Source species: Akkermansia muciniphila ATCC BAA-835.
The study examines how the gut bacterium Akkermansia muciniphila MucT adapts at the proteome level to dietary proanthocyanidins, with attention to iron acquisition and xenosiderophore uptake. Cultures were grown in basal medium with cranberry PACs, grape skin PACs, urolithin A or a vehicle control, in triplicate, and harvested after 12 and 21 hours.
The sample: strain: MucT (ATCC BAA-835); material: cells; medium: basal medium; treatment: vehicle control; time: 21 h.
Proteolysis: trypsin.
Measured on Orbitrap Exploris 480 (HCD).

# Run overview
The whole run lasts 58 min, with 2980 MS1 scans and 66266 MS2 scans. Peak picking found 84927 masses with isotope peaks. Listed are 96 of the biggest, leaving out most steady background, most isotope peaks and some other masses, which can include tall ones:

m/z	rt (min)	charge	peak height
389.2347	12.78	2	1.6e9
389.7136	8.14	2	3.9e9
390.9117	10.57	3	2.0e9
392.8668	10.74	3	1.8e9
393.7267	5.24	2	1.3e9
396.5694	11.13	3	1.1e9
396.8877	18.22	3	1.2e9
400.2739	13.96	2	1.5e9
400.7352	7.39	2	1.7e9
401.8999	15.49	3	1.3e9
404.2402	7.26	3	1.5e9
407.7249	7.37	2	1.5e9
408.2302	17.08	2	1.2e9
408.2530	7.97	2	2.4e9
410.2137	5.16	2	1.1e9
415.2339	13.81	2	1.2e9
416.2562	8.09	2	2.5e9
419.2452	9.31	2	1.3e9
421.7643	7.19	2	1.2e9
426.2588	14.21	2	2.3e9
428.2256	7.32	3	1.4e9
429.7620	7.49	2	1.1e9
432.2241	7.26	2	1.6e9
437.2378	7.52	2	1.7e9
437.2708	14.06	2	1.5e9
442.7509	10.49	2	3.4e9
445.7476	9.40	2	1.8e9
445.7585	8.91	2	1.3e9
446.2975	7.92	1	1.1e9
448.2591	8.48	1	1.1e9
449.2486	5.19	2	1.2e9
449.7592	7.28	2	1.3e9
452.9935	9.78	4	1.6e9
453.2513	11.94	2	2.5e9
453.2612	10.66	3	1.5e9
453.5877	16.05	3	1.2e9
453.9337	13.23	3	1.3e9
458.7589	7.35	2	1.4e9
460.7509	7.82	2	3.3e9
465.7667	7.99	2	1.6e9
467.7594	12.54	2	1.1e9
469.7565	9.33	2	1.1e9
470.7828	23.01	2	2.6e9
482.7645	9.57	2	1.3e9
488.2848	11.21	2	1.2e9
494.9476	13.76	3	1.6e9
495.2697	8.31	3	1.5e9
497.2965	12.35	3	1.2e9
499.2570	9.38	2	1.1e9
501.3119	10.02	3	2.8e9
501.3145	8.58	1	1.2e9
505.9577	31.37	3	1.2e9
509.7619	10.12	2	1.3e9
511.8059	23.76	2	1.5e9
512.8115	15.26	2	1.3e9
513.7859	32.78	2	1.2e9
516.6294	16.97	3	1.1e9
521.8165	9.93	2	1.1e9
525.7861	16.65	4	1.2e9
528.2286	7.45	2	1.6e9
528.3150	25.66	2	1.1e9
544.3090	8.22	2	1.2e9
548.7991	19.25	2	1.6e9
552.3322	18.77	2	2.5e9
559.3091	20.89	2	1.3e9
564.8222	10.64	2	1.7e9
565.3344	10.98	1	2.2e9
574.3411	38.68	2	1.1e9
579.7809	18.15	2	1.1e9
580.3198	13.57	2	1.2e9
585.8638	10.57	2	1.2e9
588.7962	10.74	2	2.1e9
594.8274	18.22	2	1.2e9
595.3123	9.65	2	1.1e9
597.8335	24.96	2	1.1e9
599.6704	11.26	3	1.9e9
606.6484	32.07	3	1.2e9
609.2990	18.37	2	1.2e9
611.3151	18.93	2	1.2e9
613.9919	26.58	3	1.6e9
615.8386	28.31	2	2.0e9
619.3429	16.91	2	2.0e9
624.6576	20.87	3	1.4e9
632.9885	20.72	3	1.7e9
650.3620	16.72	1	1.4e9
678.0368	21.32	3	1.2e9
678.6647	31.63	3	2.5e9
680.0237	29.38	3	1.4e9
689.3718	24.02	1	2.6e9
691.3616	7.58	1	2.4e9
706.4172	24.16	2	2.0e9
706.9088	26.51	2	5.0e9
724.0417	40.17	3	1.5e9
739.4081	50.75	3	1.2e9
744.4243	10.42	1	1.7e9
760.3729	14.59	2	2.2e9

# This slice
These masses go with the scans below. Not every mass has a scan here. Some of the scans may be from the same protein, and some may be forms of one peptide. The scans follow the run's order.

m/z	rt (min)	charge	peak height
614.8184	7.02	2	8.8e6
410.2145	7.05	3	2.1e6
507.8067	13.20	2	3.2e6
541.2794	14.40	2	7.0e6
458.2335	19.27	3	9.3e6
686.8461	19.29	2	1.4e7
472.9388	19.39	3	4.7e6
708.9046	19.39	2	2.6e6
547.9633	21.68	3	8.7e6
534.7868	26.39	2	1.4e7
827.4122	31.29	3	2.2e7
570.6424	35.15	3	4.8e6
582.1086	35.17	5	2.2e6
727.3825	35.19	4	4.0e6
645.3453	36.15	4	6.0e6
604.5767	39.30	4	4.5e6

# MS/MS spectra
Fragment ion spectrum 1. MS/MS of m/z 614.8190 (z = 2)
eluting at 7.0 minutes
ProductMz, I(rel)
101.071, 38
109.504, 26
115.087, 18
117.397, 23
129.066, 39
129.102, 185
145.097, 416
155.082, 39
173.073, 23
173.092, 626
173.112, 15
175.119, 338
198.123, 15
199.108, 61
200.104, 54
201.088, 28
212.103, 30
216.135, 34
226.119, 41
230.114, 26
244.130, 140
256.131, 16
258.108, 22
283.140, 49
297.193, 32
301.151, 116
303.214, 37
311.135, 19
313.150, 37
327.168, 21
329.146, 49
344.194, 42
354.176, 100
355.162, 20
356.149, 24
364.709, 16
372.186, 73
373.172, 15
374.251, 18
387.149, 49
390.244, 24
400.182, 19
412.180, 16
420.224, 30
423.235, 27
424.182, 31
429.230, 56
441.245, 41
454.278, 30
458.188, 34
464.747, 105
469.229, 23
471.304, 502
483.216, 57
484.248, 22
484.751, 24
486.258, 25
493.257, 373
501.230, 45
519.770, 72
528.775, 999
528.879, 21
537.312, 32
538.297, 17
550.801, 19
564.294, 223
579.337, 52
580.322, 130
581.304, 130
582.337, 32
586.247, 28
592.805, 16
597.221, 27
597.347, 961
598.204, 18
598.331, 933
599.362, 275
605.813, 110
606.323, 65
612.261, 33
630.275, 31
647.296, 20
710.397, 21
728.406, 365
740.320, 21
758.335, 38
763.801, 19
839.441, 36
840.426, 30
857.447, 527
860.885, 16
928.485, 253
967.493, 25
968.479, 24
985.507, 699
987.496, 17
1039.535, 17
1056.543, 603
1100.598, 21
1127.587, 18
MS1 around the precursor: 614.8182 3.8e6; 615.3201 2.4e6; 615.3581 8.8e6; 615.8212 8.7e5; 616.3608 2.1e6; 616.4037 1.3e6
Suggested sequence: TAAGAEEQPAKR (firm)
From: Uncharacterized protein (Amuc_1945, B2UNP2)
Explained peaks:
y1: 175.12
y2: 303.21
y3: 374.25
y4: 471.30
y5: 599.36
y6: 728.41
y6^2: 364.71
y7: 857.45
y7^2: 429.23
y8: 928.49
y8^2: 464.75
y9: 985.51
y9^2: 493.26
y10: 1056.54
y10^2: 528.78
y11: 1127.59
y11^2: 564.29
b2: 173.09
b3: 244.13
b4: 301.15
b5: 372.19
b6: 501.23
b7: 630.28
b8: 758.34
y4-17: 454.28
y5-17: 582.34
y6-18: 710.40
y7-18: 839.44
y7-17: 840.43
y7-18^2: 420.22
y9-18: 967.49
y9-17: 968.48
y9-18^2: 484.25
y10-18^2: 519.77
b2-18: 155.08
b3-18: 226.12
b4-18: 283.14
b5-18: 354.18
b6-18: 483.22
b7-18: 612.26
b8-18: 740.32
a2: 145.10
a3: 216.14
a5: 344.19
precursor-18^2: 605.81
internal-AG: 129.07
internal-AAG: 200.10
internal-AE: 201.09
internal-EQ-28: 230.11
internal-EQ: 258.11
internal-PAK: 297.19
internal-AGAE: 329.15
internal-EQP: 355.16
internal-EEQ: 387.15
internal-AEEQ: 458.19
imm(Q): 101.07
y9-18^2 M+1: 484.75

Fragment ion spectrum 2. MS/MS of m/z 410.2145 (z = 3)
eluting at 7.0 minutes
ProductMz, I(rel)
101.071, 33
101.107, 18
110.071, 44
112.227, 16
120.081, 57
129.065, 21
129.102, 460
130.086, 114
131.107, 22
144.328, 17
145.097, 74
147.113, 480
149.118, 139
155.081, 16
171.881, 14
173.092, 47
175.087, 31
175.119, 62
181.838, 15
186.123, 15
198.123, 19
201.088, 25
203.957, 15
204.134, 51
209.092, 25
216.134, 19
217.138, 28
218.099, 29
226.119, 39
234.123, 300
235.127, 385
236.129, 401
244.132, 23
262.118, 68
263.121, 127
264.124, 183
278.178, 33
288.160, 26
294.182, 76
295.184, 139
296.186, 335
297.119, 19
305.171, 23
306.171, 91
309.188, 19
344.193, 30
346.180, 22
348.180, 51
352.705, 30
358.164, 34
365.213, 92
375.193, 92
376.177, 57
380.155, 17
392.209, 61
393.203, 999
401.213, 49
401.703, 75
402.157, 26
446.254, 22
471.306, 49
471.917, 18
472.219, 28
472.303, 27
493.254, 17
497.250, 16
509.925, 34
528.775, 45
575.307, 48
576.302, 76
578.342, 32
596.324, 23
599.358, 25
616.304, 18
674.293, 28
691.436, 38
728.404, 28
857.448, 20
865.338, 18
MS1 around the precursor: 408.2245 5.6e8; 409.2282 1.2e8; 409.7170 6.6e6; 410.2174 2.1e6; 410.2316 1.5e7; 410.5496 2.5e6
Same neutral mass as scan 1, at another charge and at about the same time. Recurring here: that scan's b3, y1, y4, y5, y6, y7, y9^2 and y10^2.
Suggested sequence: TAAGAEEQPAKR (good)
From: Uncharacterized protein (Amuc_1945, B2UNP2)
Explained peaks:
y1: 175.12
y4: 471.31
y5: 599.36
y6: 728.40
y7: 857.45
y9^2: 493.25
y10^2: 528.78
b2: 173.09
b3: 244.13
b2-18: 155.08
b3-18: 226.12
a2: 145.10
a3: 216.13
imm(Q): 101.07
imm(K): 101.11

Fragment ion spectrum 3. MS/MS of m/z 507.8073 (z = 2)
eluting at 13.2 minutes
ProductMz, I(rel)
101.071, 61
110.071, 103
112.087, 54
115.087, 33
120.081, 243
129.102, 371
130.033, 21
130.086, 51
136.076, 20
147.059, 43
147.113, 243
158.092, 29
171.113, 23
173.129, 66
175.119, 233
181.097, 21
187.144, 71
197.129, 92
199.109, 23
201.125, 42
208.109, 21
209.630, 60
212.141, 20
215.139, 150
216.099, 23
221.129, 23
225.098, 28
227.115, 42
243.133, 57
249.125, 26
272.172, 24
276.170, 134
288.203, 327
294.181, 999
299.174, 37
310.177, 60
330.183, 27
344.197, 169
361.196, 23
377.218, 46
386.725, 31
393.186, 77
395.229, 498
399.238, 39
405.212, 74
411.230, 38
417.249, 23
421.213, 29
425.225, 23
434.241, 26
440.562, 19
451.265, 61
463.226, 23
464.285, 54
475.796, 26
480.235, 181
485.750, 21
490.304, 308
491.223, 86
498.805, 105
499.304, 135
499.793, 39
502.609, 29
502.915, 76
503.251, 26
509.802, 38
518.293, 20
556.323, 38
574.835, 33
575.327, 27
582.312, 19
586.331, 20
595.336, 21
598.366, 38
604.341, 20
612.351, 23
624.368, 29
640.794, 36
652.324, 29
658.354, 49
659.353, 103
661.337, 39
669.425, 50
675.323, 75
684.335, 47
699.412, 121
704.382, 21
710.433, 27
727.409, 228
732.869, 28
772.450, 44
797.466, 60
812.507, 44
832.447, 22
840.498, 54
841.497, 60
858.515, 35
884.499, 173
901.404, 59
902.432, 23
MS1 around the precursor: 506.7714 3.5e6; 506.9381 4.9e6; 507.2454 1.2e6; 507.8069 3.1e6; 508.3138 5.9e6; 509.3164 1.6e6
Suggested sequence: ISQLREIR (good)
From: Uncharacterized protein (Amuc_1945, B2UNP2)
Explained peaks:
y1: 175.12
y2: 288.20
y3: 417.25
y7^2: 451.27
b2: 201.13
b5: 598.37
b6: 727.41
b7: 840.50
y1-17: 158.09
y3-18: 399.24
y4-17: 556.32
y6-17: 797.47
y7-17: 884.50
a2: 173.13
a6: 699.41
precursor-18^2: 498.81
imm(Q): 101.07
imm(R-17): 112.09

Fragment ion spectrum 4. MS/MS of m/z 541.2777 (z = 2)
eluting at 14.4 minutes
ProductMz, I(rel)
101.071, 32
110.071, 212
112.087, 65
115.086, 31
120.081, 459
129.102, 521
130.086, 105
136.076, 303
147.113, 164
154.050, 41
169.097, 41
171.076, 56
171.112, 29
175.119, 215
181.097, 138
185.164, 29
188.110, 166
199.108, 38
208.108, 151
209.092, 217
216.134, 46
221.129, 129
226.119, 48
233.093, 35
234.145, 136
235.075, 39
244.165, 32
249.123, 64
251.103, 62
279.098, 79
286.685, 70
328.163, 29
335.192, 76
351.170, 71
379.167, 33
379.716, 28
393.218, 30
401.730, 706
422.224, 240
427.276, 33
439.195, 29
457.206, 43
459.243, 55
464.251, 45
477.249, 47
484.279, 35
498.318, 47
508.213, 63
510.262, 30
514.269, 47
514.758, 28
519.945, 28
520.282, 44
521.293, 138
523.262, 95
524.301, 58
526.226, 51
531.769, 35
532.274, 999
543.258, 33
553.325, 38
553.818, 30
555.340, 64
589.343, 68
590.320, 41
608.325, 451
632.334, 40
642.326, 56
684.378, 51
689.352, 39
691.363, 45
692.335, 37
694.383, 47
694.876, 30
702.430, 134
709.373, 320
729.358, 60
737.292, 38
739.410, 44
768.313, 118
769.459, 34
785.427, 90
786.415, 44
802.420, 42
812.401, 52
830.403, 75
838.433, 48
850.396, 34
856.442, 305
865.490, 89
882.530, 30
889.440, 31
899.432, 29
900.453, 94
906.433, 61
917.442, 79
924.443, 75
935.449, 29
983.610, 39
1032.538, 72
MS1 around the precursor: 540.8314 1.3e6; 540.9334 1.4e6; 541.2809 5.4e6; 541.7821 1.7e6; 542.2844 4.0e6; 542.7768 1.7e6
Suggested sequence: QPFTSVSTSK (good)
From: Uncharacterized protein (Amuc_1945, B2UNP2)
Explained peaks:
y1: 147.11
y2: 234.15
y3: 335.19
y4: 422.22
y5: 521.29
y6: 608.33
y7: 709.37
y8: 856.44
y9^2: 477.25
b2: 226.12
b9: 935.45
y1-18: 129.10
y1-17: 130.09
y2-18: 216.13
y6-18: 590.32
y7-18: 691.36
y8-18: 838.43
b2-18: 208.11
b2-17: 209.09
b4-17: 457.21
b5-18: 543.26
b6-18: 642.33
b7-18: 729.36
b8-18: 830.40
b9-18: 917.44
a1: 101.07
precursor-18^2: 532.27
internal-FT-28: 221.13
internal-FT: 249.12
imm(F): 120.08

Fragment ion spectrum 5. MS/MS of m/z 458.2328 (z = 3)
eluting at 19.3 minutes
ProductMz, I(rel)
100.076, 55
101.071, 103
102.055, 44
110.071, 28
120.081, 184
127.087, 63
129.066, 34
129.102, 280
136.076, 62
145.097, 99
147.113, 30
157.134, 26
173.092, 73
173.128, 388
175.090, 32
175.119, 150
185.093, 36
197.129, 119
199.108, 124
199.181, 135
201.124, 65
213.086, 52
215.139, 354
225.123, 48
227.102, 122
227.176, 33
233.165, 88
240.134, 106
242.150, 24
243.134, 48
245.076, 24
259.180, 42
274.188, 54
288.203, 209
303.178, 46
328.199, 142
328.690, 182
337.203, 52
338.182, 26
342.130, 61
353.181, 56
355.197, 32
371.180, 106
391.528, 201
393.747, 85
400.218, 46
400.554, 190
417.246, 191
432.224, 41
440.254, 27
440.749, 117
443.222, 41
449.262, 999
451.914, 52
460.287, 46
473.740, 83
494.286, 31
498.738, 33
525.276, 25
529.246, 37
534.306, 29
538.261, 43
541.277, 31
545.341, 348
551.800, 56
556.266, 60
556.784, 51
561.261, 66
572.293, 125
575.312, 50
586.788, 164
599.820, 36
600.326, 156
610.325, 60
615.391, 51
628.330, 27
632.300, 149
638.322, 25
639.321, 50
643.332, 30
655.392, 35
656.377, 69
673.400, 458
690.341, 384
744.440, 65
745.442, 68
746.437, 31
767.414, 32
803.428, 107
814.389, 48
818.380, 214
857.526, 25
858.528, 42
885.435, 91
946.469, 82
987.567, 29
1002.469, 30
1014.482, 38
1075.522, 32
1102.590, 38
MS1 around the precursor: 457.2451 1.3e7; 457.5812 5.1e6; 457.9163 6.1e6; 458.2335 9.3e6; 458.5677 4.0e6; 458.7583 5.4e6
Suggested sequence: SLPEKWAEEQR (firm)
From: Putative ATP-binding protein (Amuc_0350, B2UMY3)
Explained peaks:
y1: 175.12
y2: 303.18
y3: 432.22
y4: 561.26
y5: 632.30
y6: 818.38
y7: 946.47
y7^2: 473.74
y8: 1075.52
y8^2: 538.26
y9^2: 586.79
y9^3: 391.53
y10^2: 643.33
b2: 201.12
a2: 173.13
imm(Q): 101.07
imm(E): 102.06

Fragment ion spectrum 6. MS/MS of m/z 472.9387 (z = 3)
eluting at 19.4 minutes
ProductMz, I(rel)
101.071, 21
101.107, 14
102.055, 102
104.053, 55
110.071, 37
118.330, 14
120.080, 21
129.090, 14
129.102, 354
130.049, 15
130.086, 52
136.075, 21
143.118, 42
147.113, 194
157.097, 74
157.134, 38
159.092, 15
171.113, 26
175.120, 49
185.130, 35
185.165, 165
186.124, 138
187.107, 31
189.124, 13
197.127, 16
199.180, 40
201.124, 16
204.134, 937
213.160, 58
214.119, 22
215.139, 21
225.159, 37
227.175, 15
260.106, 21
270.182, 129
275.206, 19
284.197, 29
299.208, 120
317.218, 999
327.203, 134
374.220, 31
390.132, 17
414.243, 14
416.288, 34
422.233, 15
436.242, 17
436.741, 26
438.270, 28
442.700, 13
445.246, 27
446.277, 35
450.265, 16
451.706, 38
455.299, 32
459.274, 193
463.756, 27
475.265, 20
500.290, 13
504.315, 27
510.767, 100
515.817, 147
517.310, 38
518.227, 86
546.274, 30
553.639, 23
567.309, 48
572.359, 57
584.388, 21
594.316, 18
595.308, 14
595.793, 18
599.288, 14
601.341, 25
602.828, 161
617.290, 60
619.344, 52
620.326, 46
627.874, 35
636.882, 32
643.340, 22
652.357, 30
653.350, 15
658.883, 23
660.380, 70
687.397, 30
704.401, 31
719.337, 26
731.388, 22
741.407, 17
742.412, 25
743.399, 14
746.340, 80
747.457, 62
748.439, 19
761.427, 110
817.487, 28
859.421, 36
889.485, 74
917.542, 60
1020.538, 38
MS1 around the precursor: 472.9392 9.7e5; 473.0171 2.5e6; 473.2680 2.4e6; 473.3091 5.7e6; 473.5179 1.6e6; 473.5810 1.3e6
Suggested sequence: LVALMQTGKVNSR (firm)
From: Uncharacterized protein (Amuc_1945, B2UNP2)
Explained peaks:
y1: 175.12
y4: 475.27
y6: 660.38
y7: 761.43
y8: 889.49
y8^2: 445.25
y9^2: 510.77
y10^2: 567.31
y11^2: 602.83
y12^2: 652.36
b2: 213.16
b3: 284.20
y8-18^2: 436.24
y11-17^2: 594.32
a2: 185.17
imm(Q): 101.07
imm(K): 101.11
imm(M): 104.05

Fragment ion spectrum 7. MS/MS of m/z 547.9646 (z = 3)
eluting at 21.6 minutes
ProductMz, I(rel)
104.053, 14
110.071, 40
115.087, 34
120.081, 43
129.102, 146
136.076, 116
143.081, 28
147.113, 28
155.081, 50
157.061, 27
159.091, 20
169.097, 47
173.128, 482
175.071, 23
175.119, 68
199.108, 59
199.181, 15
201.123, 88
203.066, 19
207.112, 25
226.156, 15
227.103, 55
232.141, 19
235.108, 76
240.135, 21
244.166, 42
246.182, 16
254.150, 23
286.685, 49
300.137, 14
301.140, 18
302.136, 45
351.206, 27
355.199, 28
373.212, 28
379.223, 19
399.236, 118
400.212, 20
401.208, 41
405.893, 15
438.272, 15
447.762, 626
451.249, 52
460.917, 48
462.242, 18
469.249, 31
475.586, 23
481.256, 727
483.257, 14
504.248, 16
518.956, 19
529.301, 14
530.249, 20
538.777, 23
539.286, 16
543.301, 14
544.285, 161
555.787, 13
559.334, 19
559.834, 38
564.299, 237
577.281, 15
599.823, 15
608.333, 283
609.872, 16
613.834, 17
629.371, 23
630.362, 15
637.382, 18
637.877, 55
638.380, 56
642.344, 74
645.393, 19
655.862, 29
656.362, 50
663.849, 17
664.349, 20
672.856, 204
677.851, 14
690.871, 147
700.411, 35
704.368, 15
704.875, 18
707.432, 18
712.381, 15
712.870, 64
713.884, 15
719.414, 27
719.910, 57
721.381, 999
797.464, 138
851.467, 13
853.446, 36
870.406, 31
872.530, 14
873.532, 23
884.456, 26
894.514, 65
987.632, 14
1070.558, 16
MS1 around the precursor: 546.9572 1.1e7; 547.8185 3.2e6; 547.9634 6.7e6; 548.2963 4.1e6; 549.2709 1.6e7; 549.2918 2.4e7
Against scan 5, this peptide measures about 269.20 Da heavier. The peaks in common include scan 5's b2 and y1. Shifted by that mass, divided by the ion's charge: that scan's y7^2 to 608.33 (y9^2 here), y8^2 to 672.86 (y10^2 here), y9^2 to 721.38 (y11^2 here), y9^3 to 481.26 (y11^3 here).
Suggested sequence: SLPEKWAEEQRLR (firm)
From: Putative ATP-binding protein (Amuc_0350, B2UMY3)
Explained peaks:
y1: 175.12
y4^2: 286.69
y5^2: 351.21
y7^2: 451.25
y8^2: 544.29
y9^2: 608.33
y10^2: 672.86
y11^2: 721.38
y11^3: 481.26
b2: 201.12
y7-17: 884.46
y9-17^2: 599.82
y10-18^2: 663.85
y11-18^2: 712.38
y11-17^2: 712.87
a2: 173.13
internal-PEK: 355.20
imm(W): 159.09
y10-18^2 M+1: 664.35

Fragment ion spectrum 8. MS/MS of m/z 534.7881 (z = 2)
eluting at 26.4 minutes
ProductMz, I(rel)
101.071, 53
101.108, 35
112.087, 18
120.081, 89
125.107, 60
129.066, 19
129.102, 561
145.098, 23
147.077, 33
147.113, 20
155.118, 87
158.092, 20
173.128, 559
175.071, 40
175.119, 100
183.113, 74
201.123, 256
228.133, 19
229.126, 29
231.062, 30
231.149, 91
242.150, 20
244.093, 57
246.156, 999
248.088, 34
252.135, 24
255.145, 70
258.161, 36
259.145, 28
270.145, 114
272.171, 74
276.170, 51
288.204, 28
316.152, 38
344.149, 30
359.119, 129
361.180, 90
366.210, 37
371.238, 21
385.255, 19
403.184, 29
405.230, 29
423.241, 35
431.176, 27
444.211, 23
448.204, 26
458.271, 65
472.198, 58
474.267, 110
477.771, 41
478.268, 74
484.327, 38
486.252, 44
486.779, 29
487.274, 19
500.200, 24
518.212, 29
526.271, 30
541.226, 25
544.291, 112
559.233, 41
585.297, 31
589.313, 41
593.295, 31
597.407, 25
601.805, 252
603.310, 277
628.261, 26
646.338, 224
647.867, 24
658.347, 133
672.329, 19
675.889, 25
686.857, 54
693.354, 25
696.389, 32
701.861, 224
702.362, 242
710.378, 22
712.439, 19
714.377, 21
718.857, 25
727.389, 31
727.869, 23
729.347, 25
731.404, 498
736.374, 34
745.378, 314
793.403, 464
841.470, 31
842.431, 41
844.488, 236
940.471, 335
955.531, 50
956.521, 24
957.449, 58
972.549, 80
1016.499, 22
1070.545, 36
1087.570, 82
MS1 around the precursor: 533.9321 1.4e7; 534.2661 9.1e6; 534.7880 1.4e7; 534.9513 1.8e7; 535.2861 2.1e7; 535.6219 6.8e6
Suggested sequence: KFFGMSVPR (firm)
From: Putative ATP-binding protein (Amuc_0350, B2UMY3)
Explained peaks:
y1: 175.12
y2: 272.17
y3: 371.24
y4: 458.27
y5: 589.31
y6: 646.34
y7: 793.40
y8: 940.47
b2: 276.17
b3: 423.24
y1-17: 158.09
y2-17: 255.15
b2-18: 258.16
b2-17: 259.15
b3-18: 405.23
b5-18: 593.30
a1: 101.11
precursor-17^2: 526.27
imm(R-17): 112.09
imm(F): 120.08
Likely interfering peptide: LSSIDDQIKEIDAR [z=3] - b2 201.12, y2 246.16, y3 361.18, y4 474.27, y5 603.31, y6 731.40, y7 844.49, y8 972.55, y9 1087.57

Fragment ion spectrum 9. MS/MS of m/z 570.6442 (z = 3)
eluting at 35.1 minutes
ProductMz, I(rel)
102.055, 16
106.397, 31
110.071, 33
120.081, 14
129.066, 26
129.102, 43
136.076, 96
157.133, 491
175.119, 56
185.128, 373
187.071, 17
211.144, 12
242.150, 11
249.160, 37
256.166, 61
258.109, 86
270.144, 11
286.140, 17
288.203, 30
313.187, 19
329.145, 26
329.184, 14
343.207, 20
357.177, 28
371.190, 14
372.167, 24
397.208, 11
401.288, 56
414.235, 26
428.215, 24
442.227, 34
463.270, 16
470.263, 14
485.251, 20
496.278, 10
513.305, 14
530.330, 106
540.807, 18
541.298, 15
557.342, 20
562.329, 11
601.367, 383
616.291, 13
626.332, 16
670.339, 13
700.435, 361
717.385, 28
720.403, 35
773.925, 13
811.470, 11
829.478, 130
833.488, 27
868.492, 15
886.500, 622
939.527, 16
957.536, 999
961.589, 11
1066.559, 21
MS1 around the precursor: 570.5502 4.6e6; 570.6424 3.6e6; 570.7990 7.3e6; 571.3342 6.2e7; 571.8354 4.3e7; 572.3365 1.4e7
Suggested sequence: YLDDIEKLYTLPAR (good)
From: Uncharacterized protein (Amuc_1945, B2UNP2)
Explained peaks:
y1: 175.12
y3: 343.21
y5: 557.34
y6: 720.40
y7: 833.49
y8: 961.59
y12^2: 717.39
y13^2: 773.93
a2: 249.16
imm(E): 102.06
imm(Y): 136.08
Likely interfering peptide: ALAGEVAELIR [z=2] - b2 185.13, b3 256.17, y2 288.20, b4 313.19, y3 401.29, b5 442.23, y4 530.33, b6 541.30, y5 601.37, y6 700.44, y7 829.48, y8 886.50, y9 957.54

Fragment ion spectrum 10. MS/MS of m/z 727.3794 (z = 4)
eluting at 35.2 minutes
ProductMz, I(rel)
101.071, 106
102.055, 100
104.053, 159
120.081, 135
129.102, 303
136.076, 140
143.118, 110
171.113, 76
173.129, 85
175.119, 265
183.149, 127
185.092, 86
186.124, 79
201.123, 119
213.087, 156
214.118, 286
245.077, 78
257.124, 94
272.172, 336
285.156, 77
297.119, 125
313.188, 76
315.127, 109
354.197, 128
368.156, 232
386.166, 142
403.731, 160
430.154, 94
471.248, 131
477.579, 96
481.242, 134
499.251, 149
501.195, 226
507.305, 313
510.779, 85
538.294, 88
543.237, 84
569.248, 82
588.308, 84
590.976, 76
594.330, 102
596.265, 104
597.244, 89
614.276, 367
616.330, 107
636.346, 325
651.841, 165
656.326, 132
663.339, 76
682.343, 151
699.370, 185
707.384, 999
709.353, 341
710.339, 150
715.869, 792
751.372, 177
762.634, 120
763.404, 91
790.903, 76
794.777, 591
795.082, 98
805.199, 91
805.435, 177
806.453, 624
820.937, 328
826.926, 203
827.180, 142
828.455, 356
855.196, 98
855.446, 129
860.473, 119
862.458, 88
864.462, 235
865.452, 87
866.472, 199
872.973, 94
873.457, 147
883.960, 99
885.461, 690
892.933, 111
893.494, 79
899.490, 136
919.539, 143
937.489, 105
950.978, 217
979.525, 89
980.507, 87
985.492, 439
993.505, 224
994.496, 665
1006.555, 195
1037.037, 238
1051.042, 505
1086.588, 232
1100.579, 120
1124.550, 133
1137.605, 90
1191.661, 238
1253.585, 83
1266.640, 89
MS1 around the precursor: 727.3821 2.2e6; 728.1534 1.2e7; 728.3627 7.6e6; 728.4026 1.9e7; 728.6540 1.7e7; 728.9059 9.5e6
Suggested sequence: DGRFFLQRPGQQPIEMSLVAEGFKR (good)
From: Putative ATP-binding protein (Amuc_0350, B2UMY3)
Explained peaks:
y1: 175.12
y4: 507.31
y5: 636.35
y6: 707.38
y6^2: 354.20
y7: 806.45
y7^2: 403.73
y8: 919.54
y10: 1137.61
y11: 1266.64
b8^2: 510.78
b11^2: 651.84
b12^2: 715.87
b12^3: 477.58
b14^2: 820.94
b15^2: 885.46
b16^2: 950.98
b17^2: 994.50
b17^3: 663.34
b18^2: 1051.04
b19^2: 1100.58
b17-18^2: 985.49
internal-VA-28: 143.12
internal-VA: 171.11
internal-SL-28: 173.13
internal-SL: 201.12
internal-QQ: 257.12
imm(Q): 101.07
imm(E): 102.06
imm(M): 104.05
imm(F): 120.08

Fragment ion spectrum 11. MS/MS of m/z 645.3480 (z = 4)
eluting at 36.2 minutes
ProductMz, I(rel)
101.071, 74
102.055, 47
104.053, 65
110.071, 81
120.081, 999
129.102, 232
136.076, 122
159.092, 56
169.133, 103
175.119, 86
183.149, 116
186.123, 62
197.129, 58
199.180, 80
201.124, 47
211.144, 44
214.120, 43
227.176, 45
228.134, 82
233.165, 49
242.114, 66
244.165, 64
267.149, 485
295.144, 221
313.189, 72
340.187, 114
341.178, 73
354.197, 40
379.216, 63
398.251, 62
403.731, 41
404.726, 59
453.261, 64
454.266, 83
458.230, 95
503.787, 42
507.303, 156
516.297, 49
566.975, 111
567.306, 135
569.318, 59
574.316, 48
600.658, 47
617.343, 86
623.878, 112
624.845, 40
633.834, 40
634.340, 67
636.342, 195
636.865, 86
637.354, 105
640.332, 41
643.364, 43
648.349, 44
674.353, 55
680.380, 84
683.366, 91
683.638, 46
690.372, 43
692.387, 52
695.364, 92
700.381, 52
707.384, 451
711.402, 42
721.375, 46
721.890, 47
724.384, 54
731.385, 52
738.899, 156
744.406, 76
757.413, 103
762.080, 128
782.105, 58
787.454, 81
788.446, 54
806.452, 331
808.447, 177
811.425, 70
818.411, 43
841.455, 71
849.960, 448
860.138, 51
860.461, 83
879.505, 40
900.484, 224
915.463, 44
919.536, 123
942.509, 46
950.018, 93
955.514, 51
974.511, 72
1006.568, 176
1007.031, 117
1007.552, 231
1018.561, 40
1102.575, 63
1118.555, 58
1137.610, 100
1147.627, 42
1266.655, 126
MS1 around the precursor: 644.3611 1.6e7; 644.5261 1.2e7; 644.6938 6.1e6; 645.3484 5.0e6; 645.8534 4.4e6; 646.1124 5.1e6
Against scan 10, the neutral mass is about 328.13 Da lighter. Shared peaks include that scan's y5, y6, y6^2, y7, y7^2, y8, y10 and y11.
Suggested sequence: FFLQRPGQQPIEMSLVAEGFKR (firm)
From: Putative ATP-binding protein (Amuc_0350, B2UMY3)
Explained peaks:
y1: 175.12
y4: 507.30
y5: 636.34
y6: 707.38
y6^2: 354.20
y7: 806.45
y7^2: 403.73
y8: 919.54
y9: 1006.57
y9^2: 503.79
y10: 1137.61
y11: 1266.66
y11^2: 633.83
y12^2: 690.37
y13^2: 738.90
y19^3: 724.38
y20^3: 762.08
b2: 295.14
b5: 692.39
b8: 974.51
b9: 1102.58
b12^2: 721.38
y7-18: 788.45
b11-17^2: 648.35
a2: 267.15
internal-PI-28: 183.15
internal-SL: 201.12
internal-PI: 211.14
internal-PIE: 340.19
internal-LQR: 398.25
imm(Q): 101.07
imm(E): 102.06
imm(M): 104.05
imm(F): 120.08

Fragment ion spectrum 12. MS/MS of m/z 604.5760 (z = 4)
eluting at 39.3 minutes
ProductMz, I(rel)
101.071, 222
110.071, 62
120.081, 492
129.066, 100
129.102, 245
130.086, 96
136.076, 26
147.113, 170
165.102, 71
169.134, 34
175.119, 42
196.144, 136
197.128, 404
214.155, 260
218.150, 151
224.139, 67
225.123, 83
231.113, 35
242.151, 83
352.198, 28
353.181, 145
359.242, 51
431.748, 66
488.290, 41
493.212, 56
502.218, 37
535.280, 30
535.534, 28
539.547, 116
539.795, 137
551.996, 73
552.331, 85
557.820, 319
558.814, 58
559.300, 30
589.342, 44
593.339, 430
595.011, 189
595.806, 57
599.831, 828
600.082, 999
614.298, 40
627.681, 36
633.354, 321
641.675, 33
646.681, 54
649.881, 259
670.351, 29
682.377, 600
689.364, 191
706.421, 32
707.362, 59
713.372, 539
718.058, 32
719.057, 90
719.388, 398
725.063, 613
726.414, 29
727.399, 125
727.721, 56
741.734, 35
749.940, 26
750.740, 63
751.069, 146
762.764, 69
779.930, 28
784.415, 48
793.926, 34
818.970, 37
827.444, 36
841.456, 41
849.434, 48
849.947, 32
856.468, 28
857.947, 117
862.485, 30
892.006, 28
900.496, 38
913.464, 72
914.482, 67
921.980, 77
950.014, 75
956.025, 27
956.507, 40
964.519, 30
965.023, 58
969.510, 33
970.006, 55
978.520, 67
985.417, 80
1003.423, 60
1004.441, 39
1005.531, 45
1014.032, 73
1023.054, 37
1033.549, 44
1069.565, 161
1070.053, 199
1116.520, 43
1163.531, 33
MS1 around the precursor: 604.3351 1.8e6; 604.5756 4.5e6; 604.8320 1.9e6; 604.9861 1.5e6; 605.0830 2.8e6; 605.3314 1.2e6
Suggested sequence: QFHVTGMDSLLAGAIATRADAIR at M+1 (good)
From: Uncharacterized protein (Amuc_1945, B2UNP2)
Explained peaks:
y1: 175.12
y3: 359.24
y11^2: 557.82
y12^2: 593.34
y13^2: 649.88
y14^2: 706.42
y15^2: 749.94
b9: 1003.42
b9^2: 502.22
b10: 1116.52
y8-17: 856.47
b9-18: 985.42
b9-18^2: 493.21
a1: 101.07
imm(H): 110.07
imm(F): 120.08

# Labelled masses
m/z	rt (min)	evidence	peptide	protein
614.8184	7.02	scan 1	TAAGAEEQPAKR	Uncharacterized protein (B2UNP2)
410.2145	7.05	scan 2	TAAGAEEQPAKR	Uncharacterized protein (B2UNP2)
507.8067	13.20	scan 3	ISQLREIR	Uncharacterized protein (B2UNP2)
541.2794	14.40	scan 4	QPFTSVSTSK	Uncharacterized protein (B2UNP2)
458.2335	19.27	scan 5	SLPEKWAEEQR	Putative ATP-binding protein (B2UMY3)
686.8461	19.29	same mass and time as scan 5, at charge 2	SLPEKWAEEQR	Putative ATP-binding protein (B2UMY3)
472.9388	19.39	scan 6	LVALMQTGKVNSR	Uncharacterized protein (B2UNP2)
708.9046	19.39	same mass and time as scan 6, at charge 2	LVALMQTGKVNSR	Uncharacterized protein (B2UNP2)
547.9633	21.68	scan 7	SLPEKWAEEQRLR	Putative ATP-binding protein (B2UMY3)
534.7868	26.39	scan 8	KFFGMSVPR	Putative ATP-binding protein (B2UMY3)
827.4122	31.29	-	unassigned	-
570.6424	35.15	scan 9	YLDDIEKLYTLPAR	Uncharacterized protein (B2UNP2)
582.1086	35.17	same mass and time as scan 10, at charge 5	DGRFFLQRPGQQPIEMSLVAEGFKR	Putative ATP-binding protein (B2UMY3)
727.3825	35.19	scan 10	DGRFFLQRPGQQPIEMSLVAEGFKR	Putative ATP-binding protein (B2UMY3)
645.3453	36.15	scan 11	FFLQRPGQQPIEMSLVAEGFKR	Putative ATP-binding protein (B2UMY3)
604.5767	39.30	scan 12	QFHVTGMDSLLAGAIATRADAIR at M+1	Uncharacterized protein (B2UNP2)

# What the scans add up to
- Scans 1, 2, 3, 4, 6, 9 and 12: 6 peptides of Uncharacterized protein (Amuc_1945, B2UNP2). These scans cover residues 79-123, 417-429, 435-442 and 495-508 of its 518 residues.
- Scans 5, 7, 8, 10 and 11: 5 peptides of Putative ATP-binding protein (Amuc_0350, B2UMY3). These scans cover residues 57-69, 208-232 and 310-318 of its 358 residues.